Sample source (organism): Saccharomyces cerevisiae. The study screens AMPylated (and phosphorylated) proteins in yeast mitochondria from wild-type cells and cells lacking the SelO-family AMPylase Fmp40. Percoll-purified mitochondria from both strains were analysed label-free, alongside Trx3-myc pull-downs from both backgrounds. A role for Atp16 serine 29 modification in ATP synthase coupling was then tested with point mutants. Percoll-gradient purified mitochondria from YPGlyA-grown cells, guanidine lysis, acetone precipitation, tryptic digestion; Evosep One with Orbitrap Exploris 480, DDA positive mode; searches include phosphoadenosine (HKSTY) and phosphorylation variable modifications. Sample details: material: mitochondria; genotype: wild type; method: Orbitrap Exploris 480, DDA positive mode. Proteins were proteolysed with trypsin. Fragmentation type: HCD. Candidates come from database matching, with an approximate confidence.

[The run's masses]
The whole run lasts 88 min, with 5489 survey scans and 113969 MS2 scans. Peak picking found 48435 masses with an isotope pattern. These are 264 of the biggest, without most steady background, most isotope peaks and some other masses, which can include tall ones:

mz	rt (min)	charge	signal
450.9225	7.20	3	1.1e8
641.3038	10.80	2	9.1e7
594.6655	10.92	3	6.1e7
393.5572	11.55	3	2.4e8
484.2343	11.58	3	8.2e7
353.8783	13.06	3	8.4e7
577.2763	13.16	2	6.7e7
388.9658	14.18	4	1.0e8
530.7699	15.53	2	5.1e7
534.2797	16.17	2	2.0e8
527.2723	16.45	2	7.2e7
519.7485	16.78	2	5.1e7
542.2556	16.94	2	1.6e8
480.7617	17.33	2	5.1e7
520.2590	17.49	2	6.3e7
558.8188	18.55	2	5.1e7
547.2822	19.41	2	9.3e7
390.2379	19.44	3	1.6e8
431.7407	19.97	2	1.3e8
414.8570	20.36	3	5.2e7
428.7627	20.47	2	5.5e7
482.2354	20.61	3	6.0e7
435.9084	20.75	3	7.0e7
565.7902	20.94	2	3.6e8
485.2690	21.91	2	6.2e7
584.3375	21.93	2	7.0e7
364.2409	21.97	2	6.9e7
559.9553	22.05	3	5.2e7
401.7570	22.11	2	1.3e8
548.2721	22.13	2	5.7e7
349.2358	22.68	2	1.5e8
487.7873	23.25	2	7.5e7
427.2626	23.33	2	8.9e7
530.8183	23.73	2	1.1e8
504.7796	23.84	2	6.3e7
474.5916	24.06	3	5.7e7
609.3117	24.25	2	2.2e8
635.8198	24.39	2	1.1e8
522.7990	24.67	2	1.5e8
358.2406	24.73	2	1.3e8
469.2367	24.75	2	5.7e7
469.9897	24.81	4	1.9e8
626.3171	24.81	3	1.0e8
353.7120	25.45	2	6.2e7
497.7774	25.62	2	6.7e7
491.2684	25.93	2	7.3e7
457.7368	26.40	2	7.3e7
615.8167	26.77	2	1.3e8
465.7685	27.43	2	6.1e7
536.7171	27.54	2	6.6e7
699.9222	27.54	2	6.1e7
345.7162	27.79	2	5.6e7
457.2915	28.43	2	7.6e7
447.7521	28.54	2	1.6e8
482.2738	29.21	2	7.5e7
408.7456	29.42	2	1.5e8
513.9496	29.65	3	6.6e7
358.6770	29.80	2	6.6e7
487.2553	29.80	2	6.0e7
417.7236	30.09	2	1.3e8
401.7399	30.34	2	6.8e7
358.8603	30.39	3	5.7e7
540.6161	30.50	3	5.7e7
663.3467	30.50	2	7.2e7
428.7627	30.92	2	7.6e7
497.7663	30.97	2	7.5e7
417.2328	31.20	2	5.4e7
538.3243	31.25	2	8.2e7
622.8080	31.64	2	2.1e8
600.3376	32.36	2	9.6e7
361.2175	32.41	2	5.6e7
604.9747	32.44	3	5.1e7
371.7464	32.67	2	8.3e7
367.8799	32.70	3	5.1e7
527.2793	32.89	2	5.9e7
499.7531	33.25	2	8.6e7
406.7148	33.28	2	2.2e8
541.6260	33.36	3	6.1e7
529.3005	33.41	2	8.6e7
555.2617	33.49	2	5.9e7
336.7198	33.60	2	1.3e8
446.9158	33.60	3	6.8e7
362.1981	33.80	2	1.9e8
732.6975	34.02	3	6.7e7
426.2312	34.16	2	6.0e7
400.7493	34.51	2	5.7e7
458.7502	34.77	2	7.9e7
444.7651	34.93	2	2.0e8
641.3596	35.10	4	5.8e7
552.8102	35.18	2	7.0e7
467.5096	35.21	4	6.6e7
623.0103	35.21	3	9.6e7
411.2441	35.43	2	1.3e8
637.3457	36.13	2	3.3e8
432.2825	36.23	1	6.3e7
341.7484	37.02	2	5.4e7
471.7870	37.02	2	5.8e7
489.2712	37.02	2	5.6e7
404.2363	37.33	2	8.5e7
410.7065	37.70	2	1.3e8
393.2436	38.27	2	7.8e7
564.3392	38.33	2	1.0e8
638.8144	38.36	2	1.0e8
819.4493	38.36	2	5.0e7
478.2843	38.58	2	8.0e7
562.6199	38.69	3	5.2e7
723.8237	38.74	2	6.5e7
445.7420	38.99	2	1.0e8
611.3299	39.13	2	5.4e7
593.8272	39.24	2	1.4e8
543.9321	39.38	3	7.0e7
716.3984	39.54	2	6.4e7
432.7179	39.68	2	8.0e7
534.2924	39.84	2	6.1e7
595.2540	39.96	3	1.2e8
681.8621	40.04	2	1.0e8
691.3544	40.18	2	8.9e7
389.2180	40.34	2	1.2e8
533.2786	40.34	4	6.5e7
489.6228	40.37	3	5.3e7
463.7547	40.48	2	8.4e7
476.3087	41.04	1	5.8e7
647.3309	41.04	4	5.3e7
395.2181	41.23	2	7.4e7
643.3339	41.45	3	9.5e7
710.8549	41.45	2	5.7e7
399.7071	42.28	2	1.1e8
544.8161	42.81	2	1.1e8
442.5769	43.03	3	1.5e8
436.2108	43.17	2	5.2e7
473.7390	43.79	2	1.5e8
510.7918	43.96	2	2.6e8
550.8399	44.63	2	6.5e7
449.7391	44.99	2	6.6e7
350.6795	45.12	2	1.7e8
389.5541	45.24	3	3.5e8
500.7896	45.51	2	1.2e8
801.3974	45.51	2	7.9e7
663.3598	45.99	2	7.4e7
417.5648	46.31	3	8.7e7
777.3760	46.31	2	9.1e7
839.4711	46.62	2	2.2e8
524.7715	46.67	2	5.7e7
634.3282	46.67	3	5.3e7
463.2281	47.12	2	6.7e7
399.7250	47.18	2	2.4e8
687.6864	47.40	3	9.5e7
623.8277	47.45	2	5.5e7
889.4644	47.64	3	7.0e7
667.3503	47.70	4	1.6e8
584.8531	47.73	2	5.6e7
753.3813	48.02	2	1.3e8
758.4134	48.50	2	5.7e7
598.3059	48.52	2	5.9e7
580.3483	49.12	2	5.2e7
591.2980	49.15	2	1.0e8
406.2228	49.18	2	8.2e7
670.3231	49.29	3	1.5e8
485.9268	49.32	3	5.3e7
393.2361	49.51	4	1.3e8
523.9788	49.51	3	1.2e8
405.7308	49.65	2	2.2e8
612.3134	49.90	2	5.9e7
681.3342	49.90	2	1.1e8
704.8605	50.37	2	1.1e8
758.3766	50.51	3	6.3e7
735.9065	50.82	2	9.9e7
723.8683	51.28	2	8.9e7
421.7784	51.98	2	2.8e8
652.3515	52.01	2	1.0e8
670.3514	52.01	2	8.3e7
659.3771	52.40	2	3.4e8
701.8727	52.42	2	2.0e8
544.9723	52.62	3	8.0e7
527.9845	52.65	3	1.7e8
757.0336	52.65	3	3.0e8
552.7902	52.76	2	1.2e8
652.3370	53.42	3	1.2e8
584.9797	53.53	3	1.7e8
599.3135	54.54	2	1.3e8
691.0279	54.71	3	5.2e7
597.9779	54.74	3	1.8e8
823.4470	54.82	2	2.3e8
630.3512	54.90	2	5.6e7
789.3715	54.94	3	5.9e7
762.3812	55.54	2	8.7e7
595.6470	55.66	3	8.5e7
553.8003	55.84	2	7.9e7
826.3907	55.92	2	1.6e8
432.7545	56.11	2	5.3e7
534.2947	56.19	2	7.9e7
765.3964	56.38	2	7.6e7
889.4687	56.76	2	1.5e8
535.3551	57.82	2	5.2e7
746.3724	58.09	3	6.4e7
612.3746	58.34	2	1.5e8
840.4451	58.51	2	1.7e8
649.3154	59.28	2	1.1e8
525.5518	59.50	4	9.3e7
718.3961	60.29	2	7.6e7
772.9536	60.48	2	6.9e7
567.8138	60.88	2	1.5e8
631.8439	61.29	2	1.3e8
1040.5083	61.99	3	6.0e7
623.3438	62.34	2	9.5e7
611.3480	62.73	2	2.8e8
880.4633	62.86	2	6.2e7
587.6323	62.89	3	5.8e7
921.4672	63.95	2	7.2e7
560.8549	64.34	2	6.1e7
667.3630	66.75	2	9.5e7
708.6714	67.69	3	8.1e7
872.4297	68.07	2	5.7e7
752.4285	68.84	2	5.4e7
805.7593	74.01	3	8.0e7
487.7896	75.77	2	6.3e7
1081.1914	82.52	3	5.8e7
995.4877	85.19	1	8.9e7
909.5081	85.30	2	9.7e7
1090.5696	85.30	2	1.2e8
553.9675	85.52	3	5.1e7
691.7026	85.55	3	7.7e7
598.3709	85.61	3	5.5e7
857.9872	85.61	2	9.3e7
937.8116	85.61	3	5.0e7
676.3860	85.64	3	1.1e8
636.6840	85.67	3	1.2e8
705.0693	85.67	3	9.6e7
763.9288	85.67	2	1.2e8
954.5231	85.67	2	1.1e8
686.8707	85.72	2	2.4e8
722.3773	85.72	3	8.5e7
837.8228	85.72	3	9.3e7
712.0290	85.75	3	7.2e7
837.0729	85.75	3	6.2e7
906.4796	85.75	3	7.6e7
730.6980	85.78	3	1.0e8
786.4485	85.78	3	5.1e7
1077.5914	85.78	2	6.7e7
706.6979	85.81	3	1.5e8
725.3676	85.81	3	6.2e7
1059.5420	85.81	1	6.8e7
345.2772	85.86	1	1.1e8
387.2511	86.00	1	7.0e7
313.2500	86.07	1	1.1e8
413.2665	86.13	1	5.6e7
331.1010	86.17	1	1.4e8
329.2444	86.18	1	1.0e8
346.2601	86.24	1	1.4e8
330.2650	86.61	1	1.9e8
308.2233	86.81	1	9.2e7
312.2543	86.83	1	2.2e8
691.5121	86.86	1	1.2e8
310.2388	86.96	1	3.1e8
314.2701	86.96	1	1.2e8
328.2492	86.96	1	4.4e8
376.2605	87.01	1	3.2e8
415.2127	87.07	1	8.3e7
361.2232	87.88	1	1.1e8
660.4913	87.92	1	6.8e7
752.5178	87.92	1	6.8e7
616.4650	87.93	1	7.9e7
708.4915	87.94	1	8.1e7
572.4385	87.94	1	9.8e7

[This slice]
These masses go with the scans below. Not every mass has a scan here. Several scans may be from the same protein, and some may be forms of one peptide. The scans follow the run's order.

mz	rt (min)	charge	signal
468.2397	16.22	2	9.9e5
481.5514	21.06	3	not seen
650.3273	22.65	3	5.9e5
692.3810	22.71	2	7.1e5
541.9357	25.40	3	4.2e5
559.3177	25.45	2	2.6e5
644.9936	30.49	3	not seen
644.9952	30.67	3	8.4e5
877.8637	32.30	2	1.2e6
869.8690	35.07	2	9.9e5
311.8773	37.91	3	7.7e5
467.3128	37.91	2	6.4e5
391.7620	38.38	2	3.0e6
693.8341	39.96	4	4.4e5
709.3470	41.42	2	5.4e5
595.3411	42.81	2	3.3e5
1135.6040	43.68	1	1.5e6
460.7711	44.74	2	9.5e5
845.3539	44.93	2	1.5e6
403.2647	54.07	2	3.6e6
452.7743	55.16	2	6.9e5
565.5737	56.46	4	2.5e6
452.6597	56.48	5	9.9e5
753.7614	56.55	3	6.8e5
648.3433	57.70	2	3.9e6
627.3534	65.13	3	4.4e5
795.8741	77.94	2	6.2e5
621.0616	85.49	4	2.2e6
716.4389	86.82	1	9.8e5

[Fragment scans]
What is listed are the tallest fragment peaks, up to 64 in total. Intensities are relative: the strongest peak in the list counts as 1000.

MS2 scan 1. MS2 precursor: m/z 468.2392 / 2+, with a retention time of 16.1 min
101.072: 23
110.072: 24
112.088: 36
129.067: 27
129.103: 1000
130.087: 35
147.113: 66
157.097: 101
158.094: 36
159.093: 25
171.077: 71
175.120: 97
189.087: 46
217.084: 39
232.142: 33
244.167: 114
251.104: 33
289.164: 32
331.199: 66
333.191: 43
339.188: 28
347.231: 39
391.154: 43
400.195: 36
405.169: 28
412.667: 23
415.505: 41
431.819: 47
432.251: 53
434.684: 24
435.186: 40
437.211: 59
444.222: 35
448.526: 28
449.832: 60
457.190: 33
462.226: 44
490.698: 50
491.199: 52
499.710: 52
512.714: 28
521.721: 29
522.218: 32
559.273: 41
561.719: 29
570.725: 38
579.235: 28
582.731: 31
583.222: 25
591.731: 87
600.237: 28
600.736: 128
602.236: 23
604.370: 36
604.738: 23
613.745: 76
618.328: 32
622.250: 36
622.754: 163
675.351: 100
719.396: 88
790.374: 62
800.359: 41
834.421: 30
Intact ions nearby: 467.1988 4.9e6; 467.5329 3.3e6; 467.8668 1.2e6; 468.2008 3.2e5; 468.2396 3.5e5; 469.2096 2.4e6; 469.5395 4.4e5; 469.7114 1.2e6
Candidate sequences:
* TDDKVTEK [0.85]
From: Putative nitroreductase HBN1 (HBN1, Q96VH4)
Ions assigned:
129.10  y1-18
719.40  y6
147.11  y1
189.09  a2
559.27  b5
217.08  b2
604.37  y5
130.09  y1-17
834.42  y7

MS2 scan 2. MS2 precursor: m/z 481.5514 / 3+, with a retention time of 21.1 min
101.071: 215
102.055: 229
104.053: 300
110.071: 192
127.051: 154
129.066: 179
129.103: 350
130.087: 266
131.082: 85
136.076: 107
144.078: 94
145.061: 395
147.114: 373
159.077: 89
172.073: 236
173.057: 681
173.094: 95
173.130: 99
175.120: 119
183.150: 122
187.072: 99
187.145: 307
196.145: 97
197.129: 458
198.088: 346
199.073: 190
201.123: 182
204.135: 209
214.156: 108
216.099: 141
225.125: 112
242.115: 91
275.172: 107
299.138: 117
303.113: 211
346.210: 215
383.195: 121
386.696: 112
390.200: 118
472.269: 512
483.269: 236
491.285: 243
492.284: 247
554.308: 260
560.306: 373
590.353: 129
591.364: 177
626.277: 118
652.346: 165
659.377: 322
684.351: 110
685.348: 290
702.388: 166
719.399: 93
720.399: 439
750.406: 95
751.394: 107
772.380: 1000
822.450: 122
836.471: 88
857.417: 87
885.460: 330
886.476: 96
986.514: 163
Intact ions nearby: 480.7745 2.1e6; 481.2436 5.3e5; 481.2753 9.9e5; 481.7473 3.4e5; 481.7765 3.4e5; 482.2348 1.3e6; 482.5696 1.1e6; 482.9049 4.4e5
Candidate sequences: none found

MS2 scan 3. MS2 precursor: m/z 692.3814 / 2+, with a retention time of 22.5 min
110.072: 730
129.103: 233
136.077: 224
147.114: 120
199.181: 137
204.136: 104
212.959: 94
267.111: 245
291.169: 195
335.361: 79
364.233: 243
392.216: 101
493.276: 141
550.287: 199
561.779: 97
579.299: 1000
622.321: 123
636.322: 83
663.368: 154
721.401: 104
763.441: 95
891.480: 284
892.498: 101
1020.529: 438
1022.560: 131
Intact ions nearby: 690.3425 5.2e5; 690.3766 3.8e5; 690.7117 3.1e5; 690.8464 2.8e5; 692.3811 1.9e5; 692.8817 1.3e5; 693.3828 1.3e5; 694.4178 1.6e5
Candidate sequences:
* LLHEEVISATSGK [0.99]
From: Glutamyl-tRNA(Gln) amidotransferase subunit B, mitochondrial (PET112, P33893)
Ions assigned:
579.30  y11^2+
110.07  H immonium
1020.53  y10
891.48  y9
267.11  HE internal
364.23  b3
129.10  y1-18
550.29  y6
291.17  y3
663.37  y7
493.28  b4
199.18  a2
622.32  b5
147.11  y1
721.40  b6
204.14  y2
392.22  y4

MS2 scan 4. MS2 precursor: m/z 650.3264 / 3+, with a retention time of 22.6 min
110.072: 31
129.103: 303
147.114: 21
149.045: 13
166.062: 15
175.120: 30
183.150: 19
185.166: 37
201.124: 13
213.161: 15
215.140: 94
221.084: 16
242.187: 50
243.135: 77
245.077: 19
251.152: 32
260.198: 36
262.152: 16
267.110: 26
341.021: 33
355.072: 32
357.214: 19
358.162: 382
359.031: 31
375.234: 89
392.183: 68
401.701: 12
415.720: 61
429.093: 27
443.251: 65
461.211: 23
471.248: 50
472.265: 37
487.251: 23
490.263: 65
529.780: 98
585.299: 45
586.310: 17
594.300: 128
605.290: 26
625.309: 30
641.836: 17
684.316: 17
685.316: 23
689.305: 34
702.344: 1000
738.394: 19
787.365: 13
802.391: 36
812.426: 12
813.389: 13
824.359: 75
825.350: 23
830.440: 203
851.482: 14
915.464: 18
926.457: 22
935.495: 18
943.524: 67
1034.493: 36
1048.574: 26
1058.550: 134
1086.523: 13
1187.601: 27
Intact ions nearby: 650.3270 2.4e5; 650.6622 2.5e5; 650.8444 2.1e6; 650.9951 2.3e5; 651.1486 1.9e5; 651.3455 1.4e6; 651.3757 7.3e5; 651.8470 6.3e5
Candidate sequences:
* HELNTN(deam)GGPIIIGHSM(ox)GGK [0.70]
* HELN(deam)TNGGPIIIGHSM(ox)GGK [0.15]
From: Probable alcohol acetyltransferase (IMO32, P53219)
Ions assigned (top candidate):
129.10  y1-18
824.36  b8
802.39  y8
1034.49  b10
689.31  y7
110.07  H immonium
625.31  y7-64
267.11  b2
461.21  b9^2+
147.11  y1
738.39  y8-64
915.46  y9
851.48  y9-64
401.70  y8^2+

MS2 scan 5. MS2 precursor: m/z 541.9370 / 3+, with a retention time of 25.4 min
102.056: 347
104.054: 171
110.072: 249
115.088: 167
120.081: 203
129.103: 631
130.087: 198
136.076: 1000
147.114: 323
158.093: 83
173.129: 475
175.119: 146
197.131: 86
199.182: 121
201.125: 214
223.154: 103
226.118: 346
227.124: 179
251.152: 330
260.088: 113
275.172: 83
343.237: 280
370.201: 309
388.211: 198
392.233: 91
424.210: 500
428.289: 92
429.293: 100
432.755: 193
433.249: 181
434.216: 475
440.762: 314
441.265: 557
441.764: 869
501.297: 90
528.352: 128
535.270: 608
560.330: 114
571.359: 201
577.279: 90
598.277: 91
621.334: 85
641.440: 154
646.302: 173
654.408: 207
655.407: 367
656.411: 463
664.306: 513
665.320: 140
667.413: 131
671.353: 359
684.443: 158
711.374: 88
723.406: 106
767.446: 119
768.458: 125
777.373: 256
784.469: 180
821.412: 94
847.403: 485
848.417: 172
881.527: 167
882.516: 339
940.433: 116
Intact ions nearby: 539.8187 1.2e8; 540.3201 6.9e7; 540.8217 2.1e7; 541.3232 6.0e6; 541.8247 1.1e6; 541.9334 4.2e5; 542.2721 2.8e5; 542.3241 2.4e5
Candidate sequences:
* HLHISSGDLETGAMR [0.99]
From: Glutamyl-tRNA(Gln) amidotransferase subunit B, mitochondrial (PET112, P33893)
Ions assigned:
535.27  y5
664.31  y6
424.21  b8^2+
847.40  b8
434.22  y4
102.06  E immonium
251.15  b2
370.20  b3-18
110.07  H immonium
388.21  b3
646.30  y6-18
104.05  M immonium
175.12  y1
260.09  SGD internal
223.15  a2
501.30  b4
158.09  y1-17

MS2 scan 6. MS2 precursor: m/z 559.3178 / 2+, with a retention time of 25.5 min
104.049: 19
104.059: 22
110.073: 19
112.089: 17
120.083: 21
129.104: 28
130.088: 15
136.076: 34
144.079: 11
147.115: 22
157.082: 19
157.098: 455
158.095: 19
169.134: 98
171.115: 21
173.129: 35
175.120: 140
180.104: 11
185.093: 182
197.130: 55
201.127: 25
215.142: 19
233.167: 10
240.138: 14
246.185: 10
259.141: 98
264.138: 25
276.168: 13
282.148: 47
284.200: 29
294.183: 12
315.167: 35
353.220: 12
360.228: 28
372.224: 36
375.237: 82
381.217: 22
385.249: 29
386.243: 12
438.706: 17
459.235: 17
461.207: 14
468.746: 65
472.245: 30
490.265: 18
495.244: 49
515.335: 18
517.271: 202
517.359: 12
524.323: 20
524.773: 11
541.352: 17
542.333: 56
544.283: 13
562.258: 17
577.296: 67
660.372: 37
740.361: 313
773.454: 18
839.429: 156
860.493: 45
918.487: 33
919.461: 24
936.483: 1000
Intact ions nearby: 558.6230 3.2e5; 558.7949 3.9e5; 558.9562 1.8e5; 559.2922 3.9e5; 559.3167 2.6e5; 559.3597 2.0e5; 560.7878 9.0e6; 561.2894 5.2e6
Candidate sequences:
* LGSVTGLDLSR [0.90]
From: Manganese transporter SMF1 (SMF1, P38925)
Ions assigned:
175.12  y1
375.24  y3
860.49  y8
660.37  y6
472.25  y4-18
381.22  y7^2+
171.12  b2
158.10  y1-17
490.27  y4
112.09  R-17 immonium
240.14  b3-18

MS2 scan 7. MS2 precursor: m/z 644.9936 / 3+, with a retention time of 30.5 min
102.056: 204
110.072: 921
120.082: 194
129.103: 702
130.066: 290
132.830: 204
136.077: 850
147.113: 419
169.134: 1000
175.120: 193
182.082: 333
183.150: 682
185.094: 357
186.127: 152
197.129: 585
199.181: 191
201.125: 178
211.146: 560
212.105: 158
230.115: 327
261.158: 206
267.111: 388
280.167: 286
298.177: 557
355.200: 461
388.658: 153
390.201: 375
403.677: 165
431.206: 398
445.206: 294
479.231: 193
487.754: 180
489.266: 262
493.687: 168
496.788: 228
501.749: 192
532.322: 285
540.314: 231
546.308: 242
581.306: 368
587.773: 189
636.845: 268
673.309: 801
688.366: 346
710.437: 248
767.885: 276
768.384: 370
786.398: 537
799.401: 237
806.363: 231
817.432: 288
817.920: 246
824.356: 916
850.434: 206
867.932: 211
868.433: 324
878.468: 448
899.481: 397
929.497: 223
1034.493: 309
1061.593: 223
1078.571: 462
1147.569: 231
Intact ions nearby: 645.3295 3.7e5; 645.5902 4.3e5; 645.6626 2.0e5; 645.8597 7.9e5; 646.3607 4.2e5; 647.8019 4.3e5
Candidate sequences:
* HELNTN(deam)GGPIIIGHSMGGK [0.75]
* HELN(deam)TNGGPIIIGHSMGGK [0.10]
From: Probable alcohol acetyltransferase (IMO32, P53219)
Ions assigned (top candidate):
110.07  H immonium
824.36  b8
673.31  y7
129.10  y1-18
786.40  y8
147.11  y1
899.48  y9
267.11  b2
768.38  y8-18
1034.49  b10
546.31  y11-18^2+
1147.57  b11
261.16  y3
102.06  E immonium
479.23  y5
403.68  b8-18^2+
212.11  GGP internal

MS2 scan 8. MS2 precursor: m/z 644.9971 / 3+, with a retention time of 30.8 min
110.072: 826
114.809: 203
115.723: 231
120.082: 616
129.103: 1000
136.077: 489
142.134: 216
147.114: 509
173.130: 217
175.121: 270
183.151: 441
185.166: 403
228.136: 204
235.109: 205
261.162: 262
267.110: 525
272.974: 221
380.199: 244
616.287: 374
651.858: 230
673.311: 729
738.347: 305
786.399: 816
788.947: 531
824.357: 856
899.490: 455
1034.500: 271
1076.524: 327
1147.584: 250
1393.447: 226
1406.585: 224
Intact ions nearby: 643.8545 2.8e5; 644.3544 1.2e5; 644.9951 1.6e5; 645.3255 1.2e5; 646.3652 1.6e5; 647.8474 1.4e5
Candidate sequences:
* HELNTN(deam)GGPIIIGHSMGGK [0.75]
* HELN(deam)TNGGPIIIGHSMGGK [0.10]
From: Probable alcohol acetyltransferase (IMO32, P53219)
Ions assigned (top candidate):
129.10  y1-18
824.36  b8
110.07  H immonium
786.40  y8
673.31  y7
267.11  b2
147.11  y1
899.49  y9
616.29  y6
1034.50  b10
261.16  y3
1147.58  b11
380.20  b3
228.14  LN internal

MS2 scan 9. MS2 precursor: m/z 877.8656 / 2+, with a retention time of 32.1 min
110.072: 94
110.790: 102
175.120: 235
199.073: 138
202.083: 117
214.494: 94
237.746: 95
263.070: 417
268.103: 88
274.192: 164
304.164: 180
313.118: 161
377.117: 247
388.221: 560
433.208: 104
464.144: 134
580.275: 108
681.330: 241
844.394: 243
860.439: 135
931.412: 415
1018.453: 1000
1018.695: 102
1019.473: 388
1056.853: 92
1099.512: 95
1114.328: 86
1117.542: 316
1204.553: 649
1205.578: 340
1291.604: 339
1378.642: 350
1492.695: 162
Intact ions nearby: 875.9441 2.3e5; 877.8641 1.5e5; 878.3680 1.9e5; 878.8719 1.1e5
Candidate sequences:
* M(ox)DNSSSVSSYTFEER [0.99]
From: Probable alcohol acetyltransferase (IMO32, P53219)
Ions assigned:
1018.45  y8
1204.55  y10
263.07  b2
931.41  y7
1378.64  y12
1291.60  y11
1117.54  y9
377.12  b3
844.39  y6
681.33  y5
175.12  y1
304.16  y2
1492.70  y13
313.12  b3-64
199.07  b2-64
464.14  b4
202.08  NS internal
580.28  y4
433.21  y3
1099.51  y9-18

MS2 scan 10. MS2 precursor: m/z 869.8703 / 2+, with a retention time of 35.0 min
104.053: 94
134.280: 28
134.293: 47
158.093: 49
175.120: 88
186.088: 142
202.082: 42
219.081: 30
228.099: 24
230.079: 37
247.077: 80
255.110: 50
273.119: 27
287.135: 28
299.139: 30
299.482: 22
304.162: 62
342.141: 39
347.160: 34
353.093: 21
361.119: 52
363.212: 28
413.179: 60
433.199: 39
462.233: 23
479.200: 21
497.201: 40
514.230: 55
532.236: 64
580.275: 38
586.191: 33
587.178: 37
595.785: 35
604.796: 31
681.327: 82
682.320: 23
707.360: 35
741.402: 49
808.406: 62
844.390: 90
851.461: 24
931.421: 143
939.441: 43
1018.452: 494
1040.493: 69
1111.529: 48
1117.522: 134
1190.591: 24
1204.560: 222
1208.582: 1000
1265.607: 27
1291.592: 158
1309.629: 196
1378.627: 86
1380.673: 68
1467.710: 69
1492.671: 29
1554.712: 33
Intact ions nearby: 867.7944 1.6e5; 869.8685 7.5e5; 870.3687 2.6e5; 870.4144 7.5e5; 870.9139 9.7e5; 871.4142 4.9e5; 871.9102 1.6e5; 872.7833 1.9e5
Compared with scan 9, the neutral mass is about 15.99 Da lighter. The peaks in common include that scan's y6, y7, y8, y9, y10, y11, y12 and y13. Moved by the same mass: that scan's b2 to 247.08, b3 to 361.12.
Candidate sequences:
* MDNSSSVSSYTFEER [0.99]
From: Probable alcohol acetyltransferase (IMO32, P53219)
Ions assigned:
1018.45  y8
1204.56  y10
1291.59  y11
931.42  y7
1117.52  y9
104.05  M immonium
844.39  y6
175.12  y1
1378.63  y12
681.33  y5
247.08  b2
304.16  y2
361.12  b3
158.09  y1-17
202.08  NS internal
433.20  y3
580.28  y4
230.08  DN internal
219.08  a2
1492.67  y13
287.14  y2-17
Probable co-eluting peptide: NASSATPATMTSMVSQR, charge 2, m/z 870.41; its peaks: b2 186.09, b3 273.12, b6 532.24, y6 707.36, y7 808.41, y8 939.44, y9 1040.49, y10 1111.53, y11 1208.58, y12 1309.63, y13 1380.67, y14 1467.71

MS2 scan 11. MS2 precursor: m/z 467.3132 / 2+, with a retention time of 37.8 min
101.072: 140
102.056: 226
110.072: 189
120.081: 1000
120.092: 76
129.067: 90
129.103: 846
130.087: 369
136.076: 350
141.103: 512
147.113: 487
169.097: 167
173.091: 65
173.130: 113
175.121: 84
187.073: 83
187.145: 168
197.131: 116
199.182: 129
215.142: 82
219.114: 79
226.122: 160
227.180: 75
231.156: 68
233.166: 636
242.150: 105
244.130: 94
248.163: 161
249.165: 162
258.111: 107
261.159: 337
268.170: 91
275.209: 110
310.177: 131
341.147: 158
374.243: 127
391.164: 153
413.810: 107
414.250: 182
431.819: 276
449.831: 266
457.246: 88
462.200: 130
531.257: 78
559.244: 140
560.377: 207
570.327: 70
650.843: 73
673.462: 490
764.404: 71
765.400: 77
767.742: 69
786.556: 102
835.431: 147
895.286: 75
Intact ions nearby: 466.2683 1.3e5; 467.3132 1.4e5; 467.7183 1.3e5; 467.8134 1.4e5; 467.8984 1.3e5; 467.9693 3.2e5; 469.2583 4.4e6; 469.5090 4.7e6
Candidate sequences:
* FLLTALKK [0.95]
From: Probable alcohol acetyltransferase (IMO32, P53219)
Ions assigned:
120.08  F immonium
129.10  y1-18
233.17  a2
673.46  y6
147.11  y1
130.09  y1-17
261.16  b2
560.38  y5
374.24  b3
275.21  y2
786.56  y7

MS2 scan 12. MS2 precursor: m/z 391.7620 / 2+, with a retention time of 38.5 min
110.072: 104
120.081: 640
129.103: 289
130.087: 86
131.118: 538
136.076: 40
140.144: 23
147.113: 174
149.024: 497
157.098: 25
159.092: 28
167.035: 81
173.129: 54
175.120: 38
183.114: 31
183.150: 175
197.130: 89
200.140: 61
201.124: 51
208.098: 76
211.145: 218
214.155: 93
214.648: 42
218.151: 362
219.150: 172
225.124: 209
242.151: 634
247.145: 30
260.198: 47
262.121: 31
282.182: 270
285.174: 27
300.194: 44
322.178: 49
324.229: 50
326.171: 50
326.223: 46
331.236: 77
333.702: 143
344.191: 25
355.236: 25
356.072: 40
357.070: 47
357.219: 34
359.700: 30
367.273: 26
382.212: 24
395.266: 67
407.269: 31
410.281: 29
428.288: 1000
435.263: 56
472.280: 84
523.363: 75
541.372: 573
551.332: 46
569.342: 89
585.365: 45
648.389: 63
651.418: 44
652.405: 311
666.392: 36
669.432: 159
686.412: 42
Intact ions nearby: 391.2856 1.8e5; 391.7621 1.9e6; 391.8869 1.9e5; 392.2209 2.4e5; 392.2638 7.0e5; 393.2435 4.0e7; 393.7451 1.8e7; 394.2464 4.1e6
Candidate sequences:
* LQIPLAK [0.99]
From: Glutamyl-tRNA(Gln) amidotransferase subunit B, mitochondrial (PET112, P33893)
Ions assigned:
428.29  y4
242.15  b2
541.37  y5
218.15  y2
652.41  y6-17
129.10  y1-18
282.18  PLA internal
211.15  IP internal
225.12  b2-17
183.15  IP-28 internal
147.11  y1
669.43  y6
214.16  a2
130.09  y1-17
331.24  y3
395.27  IPLA internal
200.14  y2-18
435.26  b4-17
201.12  y2-17
324.23  IPL internal
214.65  y4^2+
410.28  y4-18
355.24  b3

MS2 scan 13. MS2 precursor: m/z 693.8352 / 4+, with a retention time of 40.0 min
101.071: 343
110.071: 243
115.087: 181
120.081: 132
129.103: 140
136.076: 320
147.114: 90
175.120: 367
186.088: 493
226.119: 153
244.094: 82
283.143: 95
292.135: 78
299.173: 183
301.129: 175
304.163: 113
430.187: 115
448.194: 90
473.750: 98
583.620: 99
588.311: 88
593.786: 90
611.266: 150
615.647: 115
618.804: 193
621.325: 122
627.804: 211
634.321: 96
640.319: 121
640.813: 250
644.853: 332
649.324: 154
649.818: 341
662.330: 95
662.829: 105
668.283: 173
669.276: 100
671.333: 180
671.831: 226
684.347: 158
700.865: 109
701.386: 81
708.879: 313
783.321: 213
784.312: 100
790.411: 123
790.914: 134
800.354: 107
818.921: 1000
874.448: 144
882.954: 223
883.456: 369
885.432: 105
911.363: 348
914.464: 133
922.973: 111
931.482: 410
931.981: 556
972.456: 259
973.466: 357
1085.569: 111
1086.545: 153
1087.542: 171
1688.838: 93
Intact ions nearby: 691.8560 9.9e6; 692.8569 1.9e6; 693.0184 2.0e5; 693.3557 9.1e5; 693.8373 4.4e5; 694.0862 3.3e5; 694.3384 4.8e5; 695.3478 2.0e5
Candidate sequences:
* HYFYGDQPQGYQLTQHYRPFAR [0.99]
From: Glutamyl-tRNA(Gln) amidotransferase subunit B, mitochondrial (PET112, P33893)
Ions assigned:
818.92  y13^2+
931.98  y15^2+ iso1
186.09  QG internal
931.48  y15^2+
883.46  y14^2+ iso1
175.12  y1
911.36  b7
101.07  Q immonium
644.85  y10^2+
136.08  Y immonium
708.88  y11^2+
110.07  H immonium
882.95  y14^2+
783.32  b6
618.80  y20^4+
301.13  b2
668.28  b5
226.12  QP internal
611.27  b4
874.45  y14-17^2+
790.91  y12^2+ iso1
120.08  F immonium
790.41  y12^2+
621.33  y15^3+
430.19  b3-18
922.97  y15-17^2+
473.75  y7^2+
283.14  PQG internal
448.19  b3
588.31  y9^2+
244.09  DQ internal

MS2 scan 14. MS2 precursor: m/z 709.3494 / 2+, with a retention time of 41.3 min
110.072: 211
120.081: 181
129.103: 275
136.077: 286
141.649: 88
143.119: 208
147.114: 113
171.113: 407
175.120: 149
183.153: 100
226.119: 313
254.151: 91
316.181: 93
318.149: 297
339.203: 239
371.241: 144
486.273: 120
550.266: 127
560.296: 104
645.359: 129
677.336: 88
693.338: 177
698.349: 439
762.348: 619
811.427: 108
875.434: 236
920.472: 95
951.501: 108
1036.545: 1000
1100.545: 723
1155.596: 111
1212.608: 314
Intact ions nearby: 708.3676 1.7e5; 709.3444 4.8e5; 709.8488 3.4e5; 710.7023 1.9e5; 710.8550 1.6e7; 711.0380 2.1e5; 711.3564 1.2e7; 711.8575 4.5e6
Candidate sequences:
* GLM(ox)PQLPDDIM(ox)R [0.99]
From: Glutamyl-tRNA(Gln) amidotransferase subunit B, mitochondrial (PET112, P33893)
Ions assigned:
1036.55  y9-64
1100.55  y9
762.35  y6
698.35  y6-64
171.11  b2
318.15  b3
339.20  PQL internal
875.43  y7
143.12  a2
175.12  y1
371.24  y3-64
550.27  y4
254.15  b3-64

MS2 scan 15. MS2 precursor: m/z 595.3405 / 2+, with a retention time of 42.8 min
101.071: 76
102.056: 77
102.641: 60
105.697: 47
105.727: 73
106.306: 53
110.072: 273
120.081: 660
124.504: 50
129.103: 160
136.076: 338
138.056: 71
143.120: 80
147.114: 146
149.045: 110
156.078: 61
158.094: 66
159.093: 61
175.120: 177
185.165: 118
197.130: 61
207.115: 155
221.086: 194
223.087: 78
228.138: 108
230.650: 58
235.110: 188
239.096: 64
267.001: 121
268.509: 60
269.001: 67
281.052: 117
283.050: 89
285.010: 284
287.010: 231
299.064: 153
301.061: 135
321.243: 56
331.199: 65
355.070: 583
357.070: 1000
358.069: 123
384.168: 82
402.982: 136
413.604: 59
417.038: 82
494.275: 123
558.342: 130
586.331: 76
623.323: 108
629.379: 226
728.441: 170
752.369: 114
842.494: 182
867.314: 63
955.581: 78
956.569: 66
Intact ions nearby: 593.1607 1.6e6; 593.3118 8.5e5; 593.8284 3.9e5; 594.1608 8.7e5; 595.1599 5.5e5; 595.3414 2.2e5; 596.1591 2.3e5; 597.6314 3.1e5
Candidate sequences:
* AYLNVAAQAIR [0.99]
From: ATP synthase subunit epsilon, mitochondrial (ATP15, P21306)
Ions assigned:
136.08  Y immonium
629.38  y6
235.11  b2
842.49  y8
175.12  y1
728.44  y7
207.12  a2
558.34  y5
955.58  y9
586.33  precursor-18^2+
101.07  Q immonium
158.09  y1-17

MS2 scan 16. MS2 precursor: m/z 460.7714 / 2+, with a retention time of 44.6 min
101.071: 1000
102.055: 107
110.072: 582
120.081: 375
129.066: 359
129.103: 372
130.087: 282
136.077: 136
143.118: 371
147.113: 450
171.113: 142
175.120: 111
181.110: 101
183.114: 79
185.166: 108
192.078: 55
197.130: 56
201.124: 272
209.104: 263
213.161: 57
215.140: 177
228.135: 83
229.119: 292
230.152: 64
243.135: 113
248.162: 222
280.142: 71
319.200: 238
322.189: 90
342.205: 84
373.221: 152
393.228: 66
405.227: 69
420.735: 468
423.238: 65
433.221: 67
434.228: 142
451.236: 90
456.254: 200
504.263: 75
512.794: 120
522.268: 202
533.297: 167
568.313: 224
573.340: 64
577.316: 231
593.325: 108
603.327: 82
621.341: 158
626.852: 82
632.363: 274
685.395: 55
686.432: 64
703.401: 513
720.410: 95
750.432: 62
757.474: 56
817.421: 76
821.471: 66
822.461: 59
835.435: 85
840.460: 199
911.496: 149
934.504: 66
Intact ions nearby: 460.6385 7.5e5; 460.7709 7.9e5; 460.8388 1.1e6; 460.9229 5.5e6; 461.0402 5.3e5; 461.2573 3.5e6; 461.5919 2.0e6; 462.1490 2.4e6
Candidate sequences:
* VAMM(ox)LVLK [0.45]
* VAM(ox)MLVLK [0.40]
From: Probable alcohol acetyltransferase (IMO32, P53219)
Ions assigned (top candidate):
147.11  y1
129.10  y1-18
143.12  a2
130.09  y1-17
171.11  b2
821.47  y7
750.43  y6

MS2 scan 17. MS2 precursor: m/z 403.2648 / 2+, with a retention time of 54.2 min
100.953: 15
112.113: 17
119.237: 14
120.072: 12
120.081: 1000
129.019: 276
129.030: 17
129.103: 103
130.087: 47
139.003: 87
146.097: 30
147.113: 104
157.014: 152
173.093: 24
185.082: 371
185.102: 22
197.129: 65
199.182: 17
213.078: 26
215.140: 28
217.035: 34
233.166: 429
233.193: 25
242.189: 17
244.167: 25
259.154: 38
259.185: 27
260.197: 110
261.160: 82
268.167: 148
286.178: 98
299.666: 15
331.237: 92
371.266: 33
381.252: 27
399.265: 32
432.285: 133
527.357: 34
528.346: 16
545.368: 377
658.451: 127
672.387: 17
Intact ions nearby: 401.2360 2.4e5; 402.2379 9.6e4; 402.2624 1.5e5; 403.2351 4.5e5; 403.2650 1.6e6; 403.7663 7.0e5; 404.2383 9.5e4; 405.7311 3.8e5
Relative to scan 11, the neutral mass is about 128.10 Da lighter. Shared peaks include that scan's b2 and y1. Shifted by that mass: scan 11's y5 to 432.29 (y4 here), y6 to 545.37 (y5 here), y7 to 658.45 (y6 here).
Candidate sequences:
* FLLTALK [0.99]
From: Probable alcohol acetyltransferase (IMO32, P53219)
Ions assigned:
120.08  F immonium
233.17  a2
545.37  y5
268.17  LTA-18 internal
432.29  y4
658.45  y6
260.20  y2
147.11  y1
129.10  y1-18
286.18  LTA internal
331.24  y3
261.16  b2
197.13  LT-18 internal
130.09  y1-17
527.36  y5-18
215.14  LT internal
173.09  TA internal
242.19  y2-18

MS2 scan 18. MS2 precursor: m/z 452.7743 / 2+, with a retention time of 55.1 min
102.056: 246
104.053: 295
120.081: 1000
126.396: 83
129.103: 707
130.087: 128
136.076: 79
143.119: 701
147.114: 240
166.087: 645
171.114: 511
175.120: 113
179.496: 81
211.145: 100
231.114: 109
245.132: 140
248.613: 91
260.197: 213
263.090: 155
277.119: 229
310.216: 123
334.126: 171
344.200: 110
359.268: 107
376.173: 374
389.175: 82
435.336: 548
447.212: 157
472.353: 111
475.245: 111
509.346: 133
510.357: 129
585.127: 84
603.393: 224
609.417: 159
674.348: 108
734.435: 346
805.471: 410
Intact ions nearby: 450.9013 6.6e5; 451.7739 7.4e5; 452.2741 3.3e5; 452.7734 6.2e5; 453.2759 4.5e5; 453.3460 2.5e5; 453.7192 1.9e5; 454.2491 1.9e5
Candidate sequences:
* VAMMLVLK [0.99]
From: Probable alcohol acetyltransferase (IMO32, P53219)
Ions assigned:
129.10  y1-18
143.12  a2
171.11  b2
805.47  y7
376.17  MML internal
734.44  y6
104.05  M immonium
147.11  y1
603.39  y5
260.20  y2
334.13  AMM internal
447.21  AMML internal
130.09  y1-17
475.25  MMLV internal
472.35  y4
344.20  MLV internal
359.27  y3

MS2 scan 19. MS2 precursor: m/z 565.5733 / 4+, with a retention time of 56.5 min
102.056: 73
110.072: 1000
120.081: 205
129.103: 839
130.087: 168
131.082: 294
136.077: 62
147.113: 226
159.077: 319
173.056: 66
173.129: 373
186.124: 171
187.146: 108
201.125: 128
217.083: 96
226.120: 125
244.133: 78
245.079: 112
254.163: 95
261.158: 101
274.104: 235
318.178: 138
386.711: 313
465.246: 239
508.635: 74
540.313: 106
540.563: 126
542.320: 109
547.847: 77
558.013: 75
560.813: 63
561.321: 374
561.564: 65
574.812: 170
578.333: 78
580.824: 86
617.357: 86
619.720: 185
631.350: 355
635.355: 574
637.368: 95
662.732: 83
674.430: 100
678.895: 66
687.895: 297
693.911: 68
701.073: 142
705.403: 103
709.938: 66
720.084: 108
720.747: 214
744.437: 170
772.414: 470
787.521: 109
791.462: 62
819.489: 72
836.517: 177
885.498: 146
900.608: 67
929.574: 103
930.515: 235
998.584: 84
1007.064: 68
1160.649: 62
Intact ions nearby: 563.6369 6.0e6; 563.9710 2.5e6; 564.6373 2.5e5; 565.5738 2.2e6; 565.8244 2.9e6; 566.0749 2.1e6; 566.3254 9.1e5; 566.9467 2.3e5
Candidate sequences:
* TGDEGKPRPPIIILHGLFGNK [0.99]
From: Probable alcohol acetyltransferase (IMO32, P53219)
Ions assigned:
110.07  H immonium
129.10  y1-18
635.36  y6
772.41  y7
561.32  b16^3+
631.35  b12^2+
159.08  b2
386.71  y7^2+
687.90  b13^2+
131.08  y2^2+
465.25  y4
274.10  b3
147.11  y1
120.08  F immonium
619.72  y17^3+
836.52  y15^2+
186.12  GK internal
574.81  b11^2+
744.44  b14^2+
130.09  y1-17
885.50  y8
701.07  y19^3+
318.18  y3
540.56  y20^4+ iso1
245.08  DE internal
542.32  b15^3+
720.08  y20^3+
540.31  y20^4+
261.16  y2
217.08  DE-28 internal
254.16  PR internal
998.58  y9
662.73  y18^3+
244.13  y2-17
578.33  y5
558.01  y15^3+
102.06  E immonium
678.90  b13-18^2+
173.06  GD internal
709.94  y13^2+

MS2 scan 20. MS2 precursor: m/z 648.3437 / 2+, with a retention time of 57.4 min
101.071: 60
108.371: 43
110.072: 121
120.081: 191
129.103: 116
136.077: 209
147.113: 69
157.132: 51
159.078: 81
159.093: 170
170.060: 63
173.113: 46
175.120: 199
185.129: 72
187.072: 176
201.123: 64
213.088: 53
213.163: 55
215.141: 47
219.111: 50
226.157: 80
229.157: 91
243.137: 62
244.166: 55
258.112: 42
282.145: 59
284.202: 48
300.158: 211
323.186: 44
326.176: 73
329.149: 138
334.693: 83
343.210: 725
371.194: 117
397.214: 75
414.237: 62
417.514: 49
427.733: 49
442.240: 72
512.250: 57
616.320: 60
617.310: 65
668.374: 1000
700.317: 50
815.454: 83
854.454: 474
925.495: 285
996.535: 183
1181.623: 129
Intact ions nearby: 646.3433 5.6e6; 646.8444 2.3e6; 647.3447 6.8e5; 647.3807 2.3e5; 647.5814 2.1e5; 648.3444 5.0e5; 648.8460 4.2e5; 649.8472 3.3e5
Candidate sequences:
* GEIAAWPLDPAR [0.99]
From: Probable alcohol acetyltransferase (IMO32, P53219)
Ions assigned:
668.37  y6
343.21  y3
854.45  y7
925.50  y8
300.16  b3
175.12  y1
996.54  y9
187.07  b2
159.09  W immonium
371.19  b4
334.69  y6^2+
159.08  a2
397.21  LDPA internal
326.18  y6-17^2+
185.13  IA internal
243.14  EI internal
282.15  b3-18
512.25  WPLD internal
213.09  DP internal
427.73  y7^2+
215.14  EI-28 internal

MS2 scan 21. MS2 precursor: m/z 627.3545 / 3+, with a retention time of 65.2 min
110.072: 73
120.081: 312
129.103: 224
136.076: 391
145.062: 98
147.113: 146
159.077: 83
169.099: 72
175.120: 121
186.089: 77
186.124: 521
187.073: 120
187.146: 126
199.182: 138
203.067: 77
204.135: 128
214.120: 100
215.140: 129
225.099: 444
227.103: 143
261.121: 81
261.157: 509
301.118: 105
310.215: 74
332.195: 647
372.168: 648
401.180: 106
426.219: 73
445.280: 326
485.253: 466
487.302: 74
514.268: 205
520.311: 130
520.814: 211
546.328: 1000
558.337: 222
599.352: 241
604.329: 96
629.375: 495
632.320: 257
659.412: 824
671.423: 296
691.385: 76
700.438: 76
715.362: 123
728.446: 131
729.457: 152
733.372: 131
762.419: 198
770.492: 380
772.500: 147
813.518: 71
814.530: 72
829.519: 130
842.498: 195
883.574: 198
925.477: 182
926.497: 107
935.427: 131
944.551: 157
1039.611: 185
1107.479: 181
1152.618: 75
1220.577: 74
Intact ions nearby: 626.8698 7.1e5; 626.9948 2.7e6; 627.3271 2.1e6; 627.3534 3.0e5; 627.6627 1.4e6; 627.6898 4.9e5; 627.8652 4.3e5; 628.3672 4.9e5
Compared with scan 15, the neutral mass is about 690.38 Da heavier. The peaks in common include scan 15's y1, y5, y6, y7 and y8. Shifted by that mass: that scan's b2 to 925.48 (b9 here).
Candidate sequences:
* KAGISYAAYLNVAAQAIR [0.99]
From: ATP synthase subunit epsilon, mitochondrial (ATP15, P21306)
Ions assigned:
629.38  y6
136.08  Y immonium
120.08  b3-18^2+
558.34  y5
762.42  b8
842.50  y8
925.48  b9
728.45  y7
175.12  y1
691.39  b7
1152.62  b11
487.30  y4

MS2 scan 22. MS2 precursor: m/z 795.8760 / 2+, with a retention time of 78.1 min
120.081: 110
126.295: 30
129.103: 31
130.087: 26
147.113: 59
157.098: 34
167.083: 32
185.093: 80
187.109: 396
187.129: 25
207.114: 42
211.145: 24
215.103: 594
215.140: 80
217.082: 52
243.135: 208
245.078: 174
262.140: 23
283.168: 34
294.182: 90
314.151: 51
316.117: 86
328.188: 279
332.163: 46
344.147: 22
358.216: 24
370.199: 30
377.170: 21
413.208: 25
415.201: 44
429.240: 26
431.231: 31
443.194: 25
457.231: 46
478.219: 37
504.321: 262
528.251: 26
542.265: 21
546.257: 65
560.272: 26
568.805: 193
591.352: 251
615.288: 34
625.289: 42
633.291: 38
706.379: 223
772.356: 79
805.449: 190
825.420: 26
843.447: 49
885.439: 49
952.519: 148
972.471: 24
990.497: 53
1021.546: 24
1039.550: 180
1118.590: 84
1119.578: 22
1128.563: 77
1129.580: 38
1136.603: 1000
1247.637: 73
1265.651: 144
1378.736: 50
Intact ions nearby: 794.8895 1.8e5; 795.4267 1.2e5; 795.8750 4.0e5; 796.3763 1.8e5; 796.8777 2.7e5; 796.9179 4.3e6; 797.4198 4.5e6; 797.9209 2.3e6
Candidate sequences:
* DEAFGSVIFFTDDK [0.90]
From: Putative nitroreductase HBN1 (HBN1, Q96VH4)
Ions assigned:
245.08  b2
120.08  F immonium
316.12  b3
772.36  y6
1128.56  y10
147.11  y1
217.08  a2
885.44  y7
625.29  y5
478.22  y4
129.10  y1-18
130.09  y1-17
262.14  y2
377.17  y3

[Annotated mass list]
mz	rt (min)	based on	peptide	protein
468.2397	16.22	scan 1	TDDKVTEK	HBN1
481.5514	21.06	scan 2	unknown	-
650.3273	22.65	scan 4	HELNTN(deam)GGPIIIGHSM(ox)GGK (site uncertain)	IMO32
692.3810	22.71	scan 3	LLHEEVISATSGK	PET112
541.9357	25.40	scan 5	HLHISSGDLETGAMR	PET112
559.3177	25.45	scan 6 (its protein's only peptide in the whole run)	LGSVTGLDLSR	SMF1 (rests on one peptide)
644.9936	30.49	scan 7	HELNTN(deam)GGPIIIGHSMGGK (site uncertain)	IMO32
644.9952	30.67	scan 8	HELNTN(deam)GGPIIIGHSMGGK (site uncertain)	IMO32
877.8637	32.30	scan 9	M(ox)DNSSSVSSYTFEER	IMO32
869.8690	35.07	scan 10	MDNSSSVSSYTFEER	IMO32
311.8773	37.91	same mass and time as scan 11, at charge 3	FLLTALKK	IMO32
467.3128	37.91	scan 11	FLLTALKK	IMO32
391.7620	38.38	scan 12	LQIPLAK	PET112
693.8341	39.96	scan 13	HYFYGDQPQGYQLTQHYRPFAR	PET112
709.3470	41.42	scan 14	GLM(ox)PQLPDDIM(ox)R	PET112
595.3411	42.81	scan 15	AYLNVAAQAIR	ATP15
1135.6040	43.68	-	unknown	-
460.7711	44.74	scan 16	VAMM(ox)LVLK (site uncertain)	IMO32
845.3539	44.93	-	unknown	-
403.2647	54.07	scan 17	FLLTALK	IMO32
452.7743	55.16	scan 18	VAMMLVLK	IMO32
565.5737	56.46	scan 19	TGDEGKPRPPIIILHGLFGNK	IMO32
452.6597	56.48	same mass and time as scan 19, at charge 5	TGDEGKPRPPIIILHGLFGNK	IMO32
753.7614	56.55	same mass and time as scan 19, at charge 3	TGDEGKPRPPIIILHGLFGNK	IMO32
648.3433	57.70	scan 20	GEIAAWPLDPAR	IMO32
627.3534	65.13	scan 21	KAGISYAAYLNVAAQAIR	ATP15
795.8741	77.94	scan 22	DEAFGSVIFFTDDK	HBN1
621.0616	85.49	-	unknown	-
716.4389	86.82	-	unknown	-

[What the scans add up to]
- Scans 1 and 22: 2 peptides of Putative nitroreductase HBN1 (HBN1, Q96VH4). These scans cover residues 88-105 of its 193 residues.
- Scans 3, 5, 12, 13 and 14: 5 peptides of Glutamyl-tRNA(Gln) amidotransferase subunit B, mitochondrial (PET112, P33893). These scans cover residues 107-128, 212-226, 321-332, 403-409 and 425-437 of its 541 residues.
- Scans 4, 7, 8, 9, 10, 11, 16, 17, 18, 19 and 20: 7 peptides of Probable alcohol acetyltransferase (IMO32, P53219). These scans cover residues 67-87, 138-164, 229-236, 239-253 and 266-277 of its 342 residues.
- Scans 15 and 21: 2 peptides of ATP synthase subunit epsilon, mitochondrial (ATP15, P21306). These scans cover residues 6-23 of its 62 residues.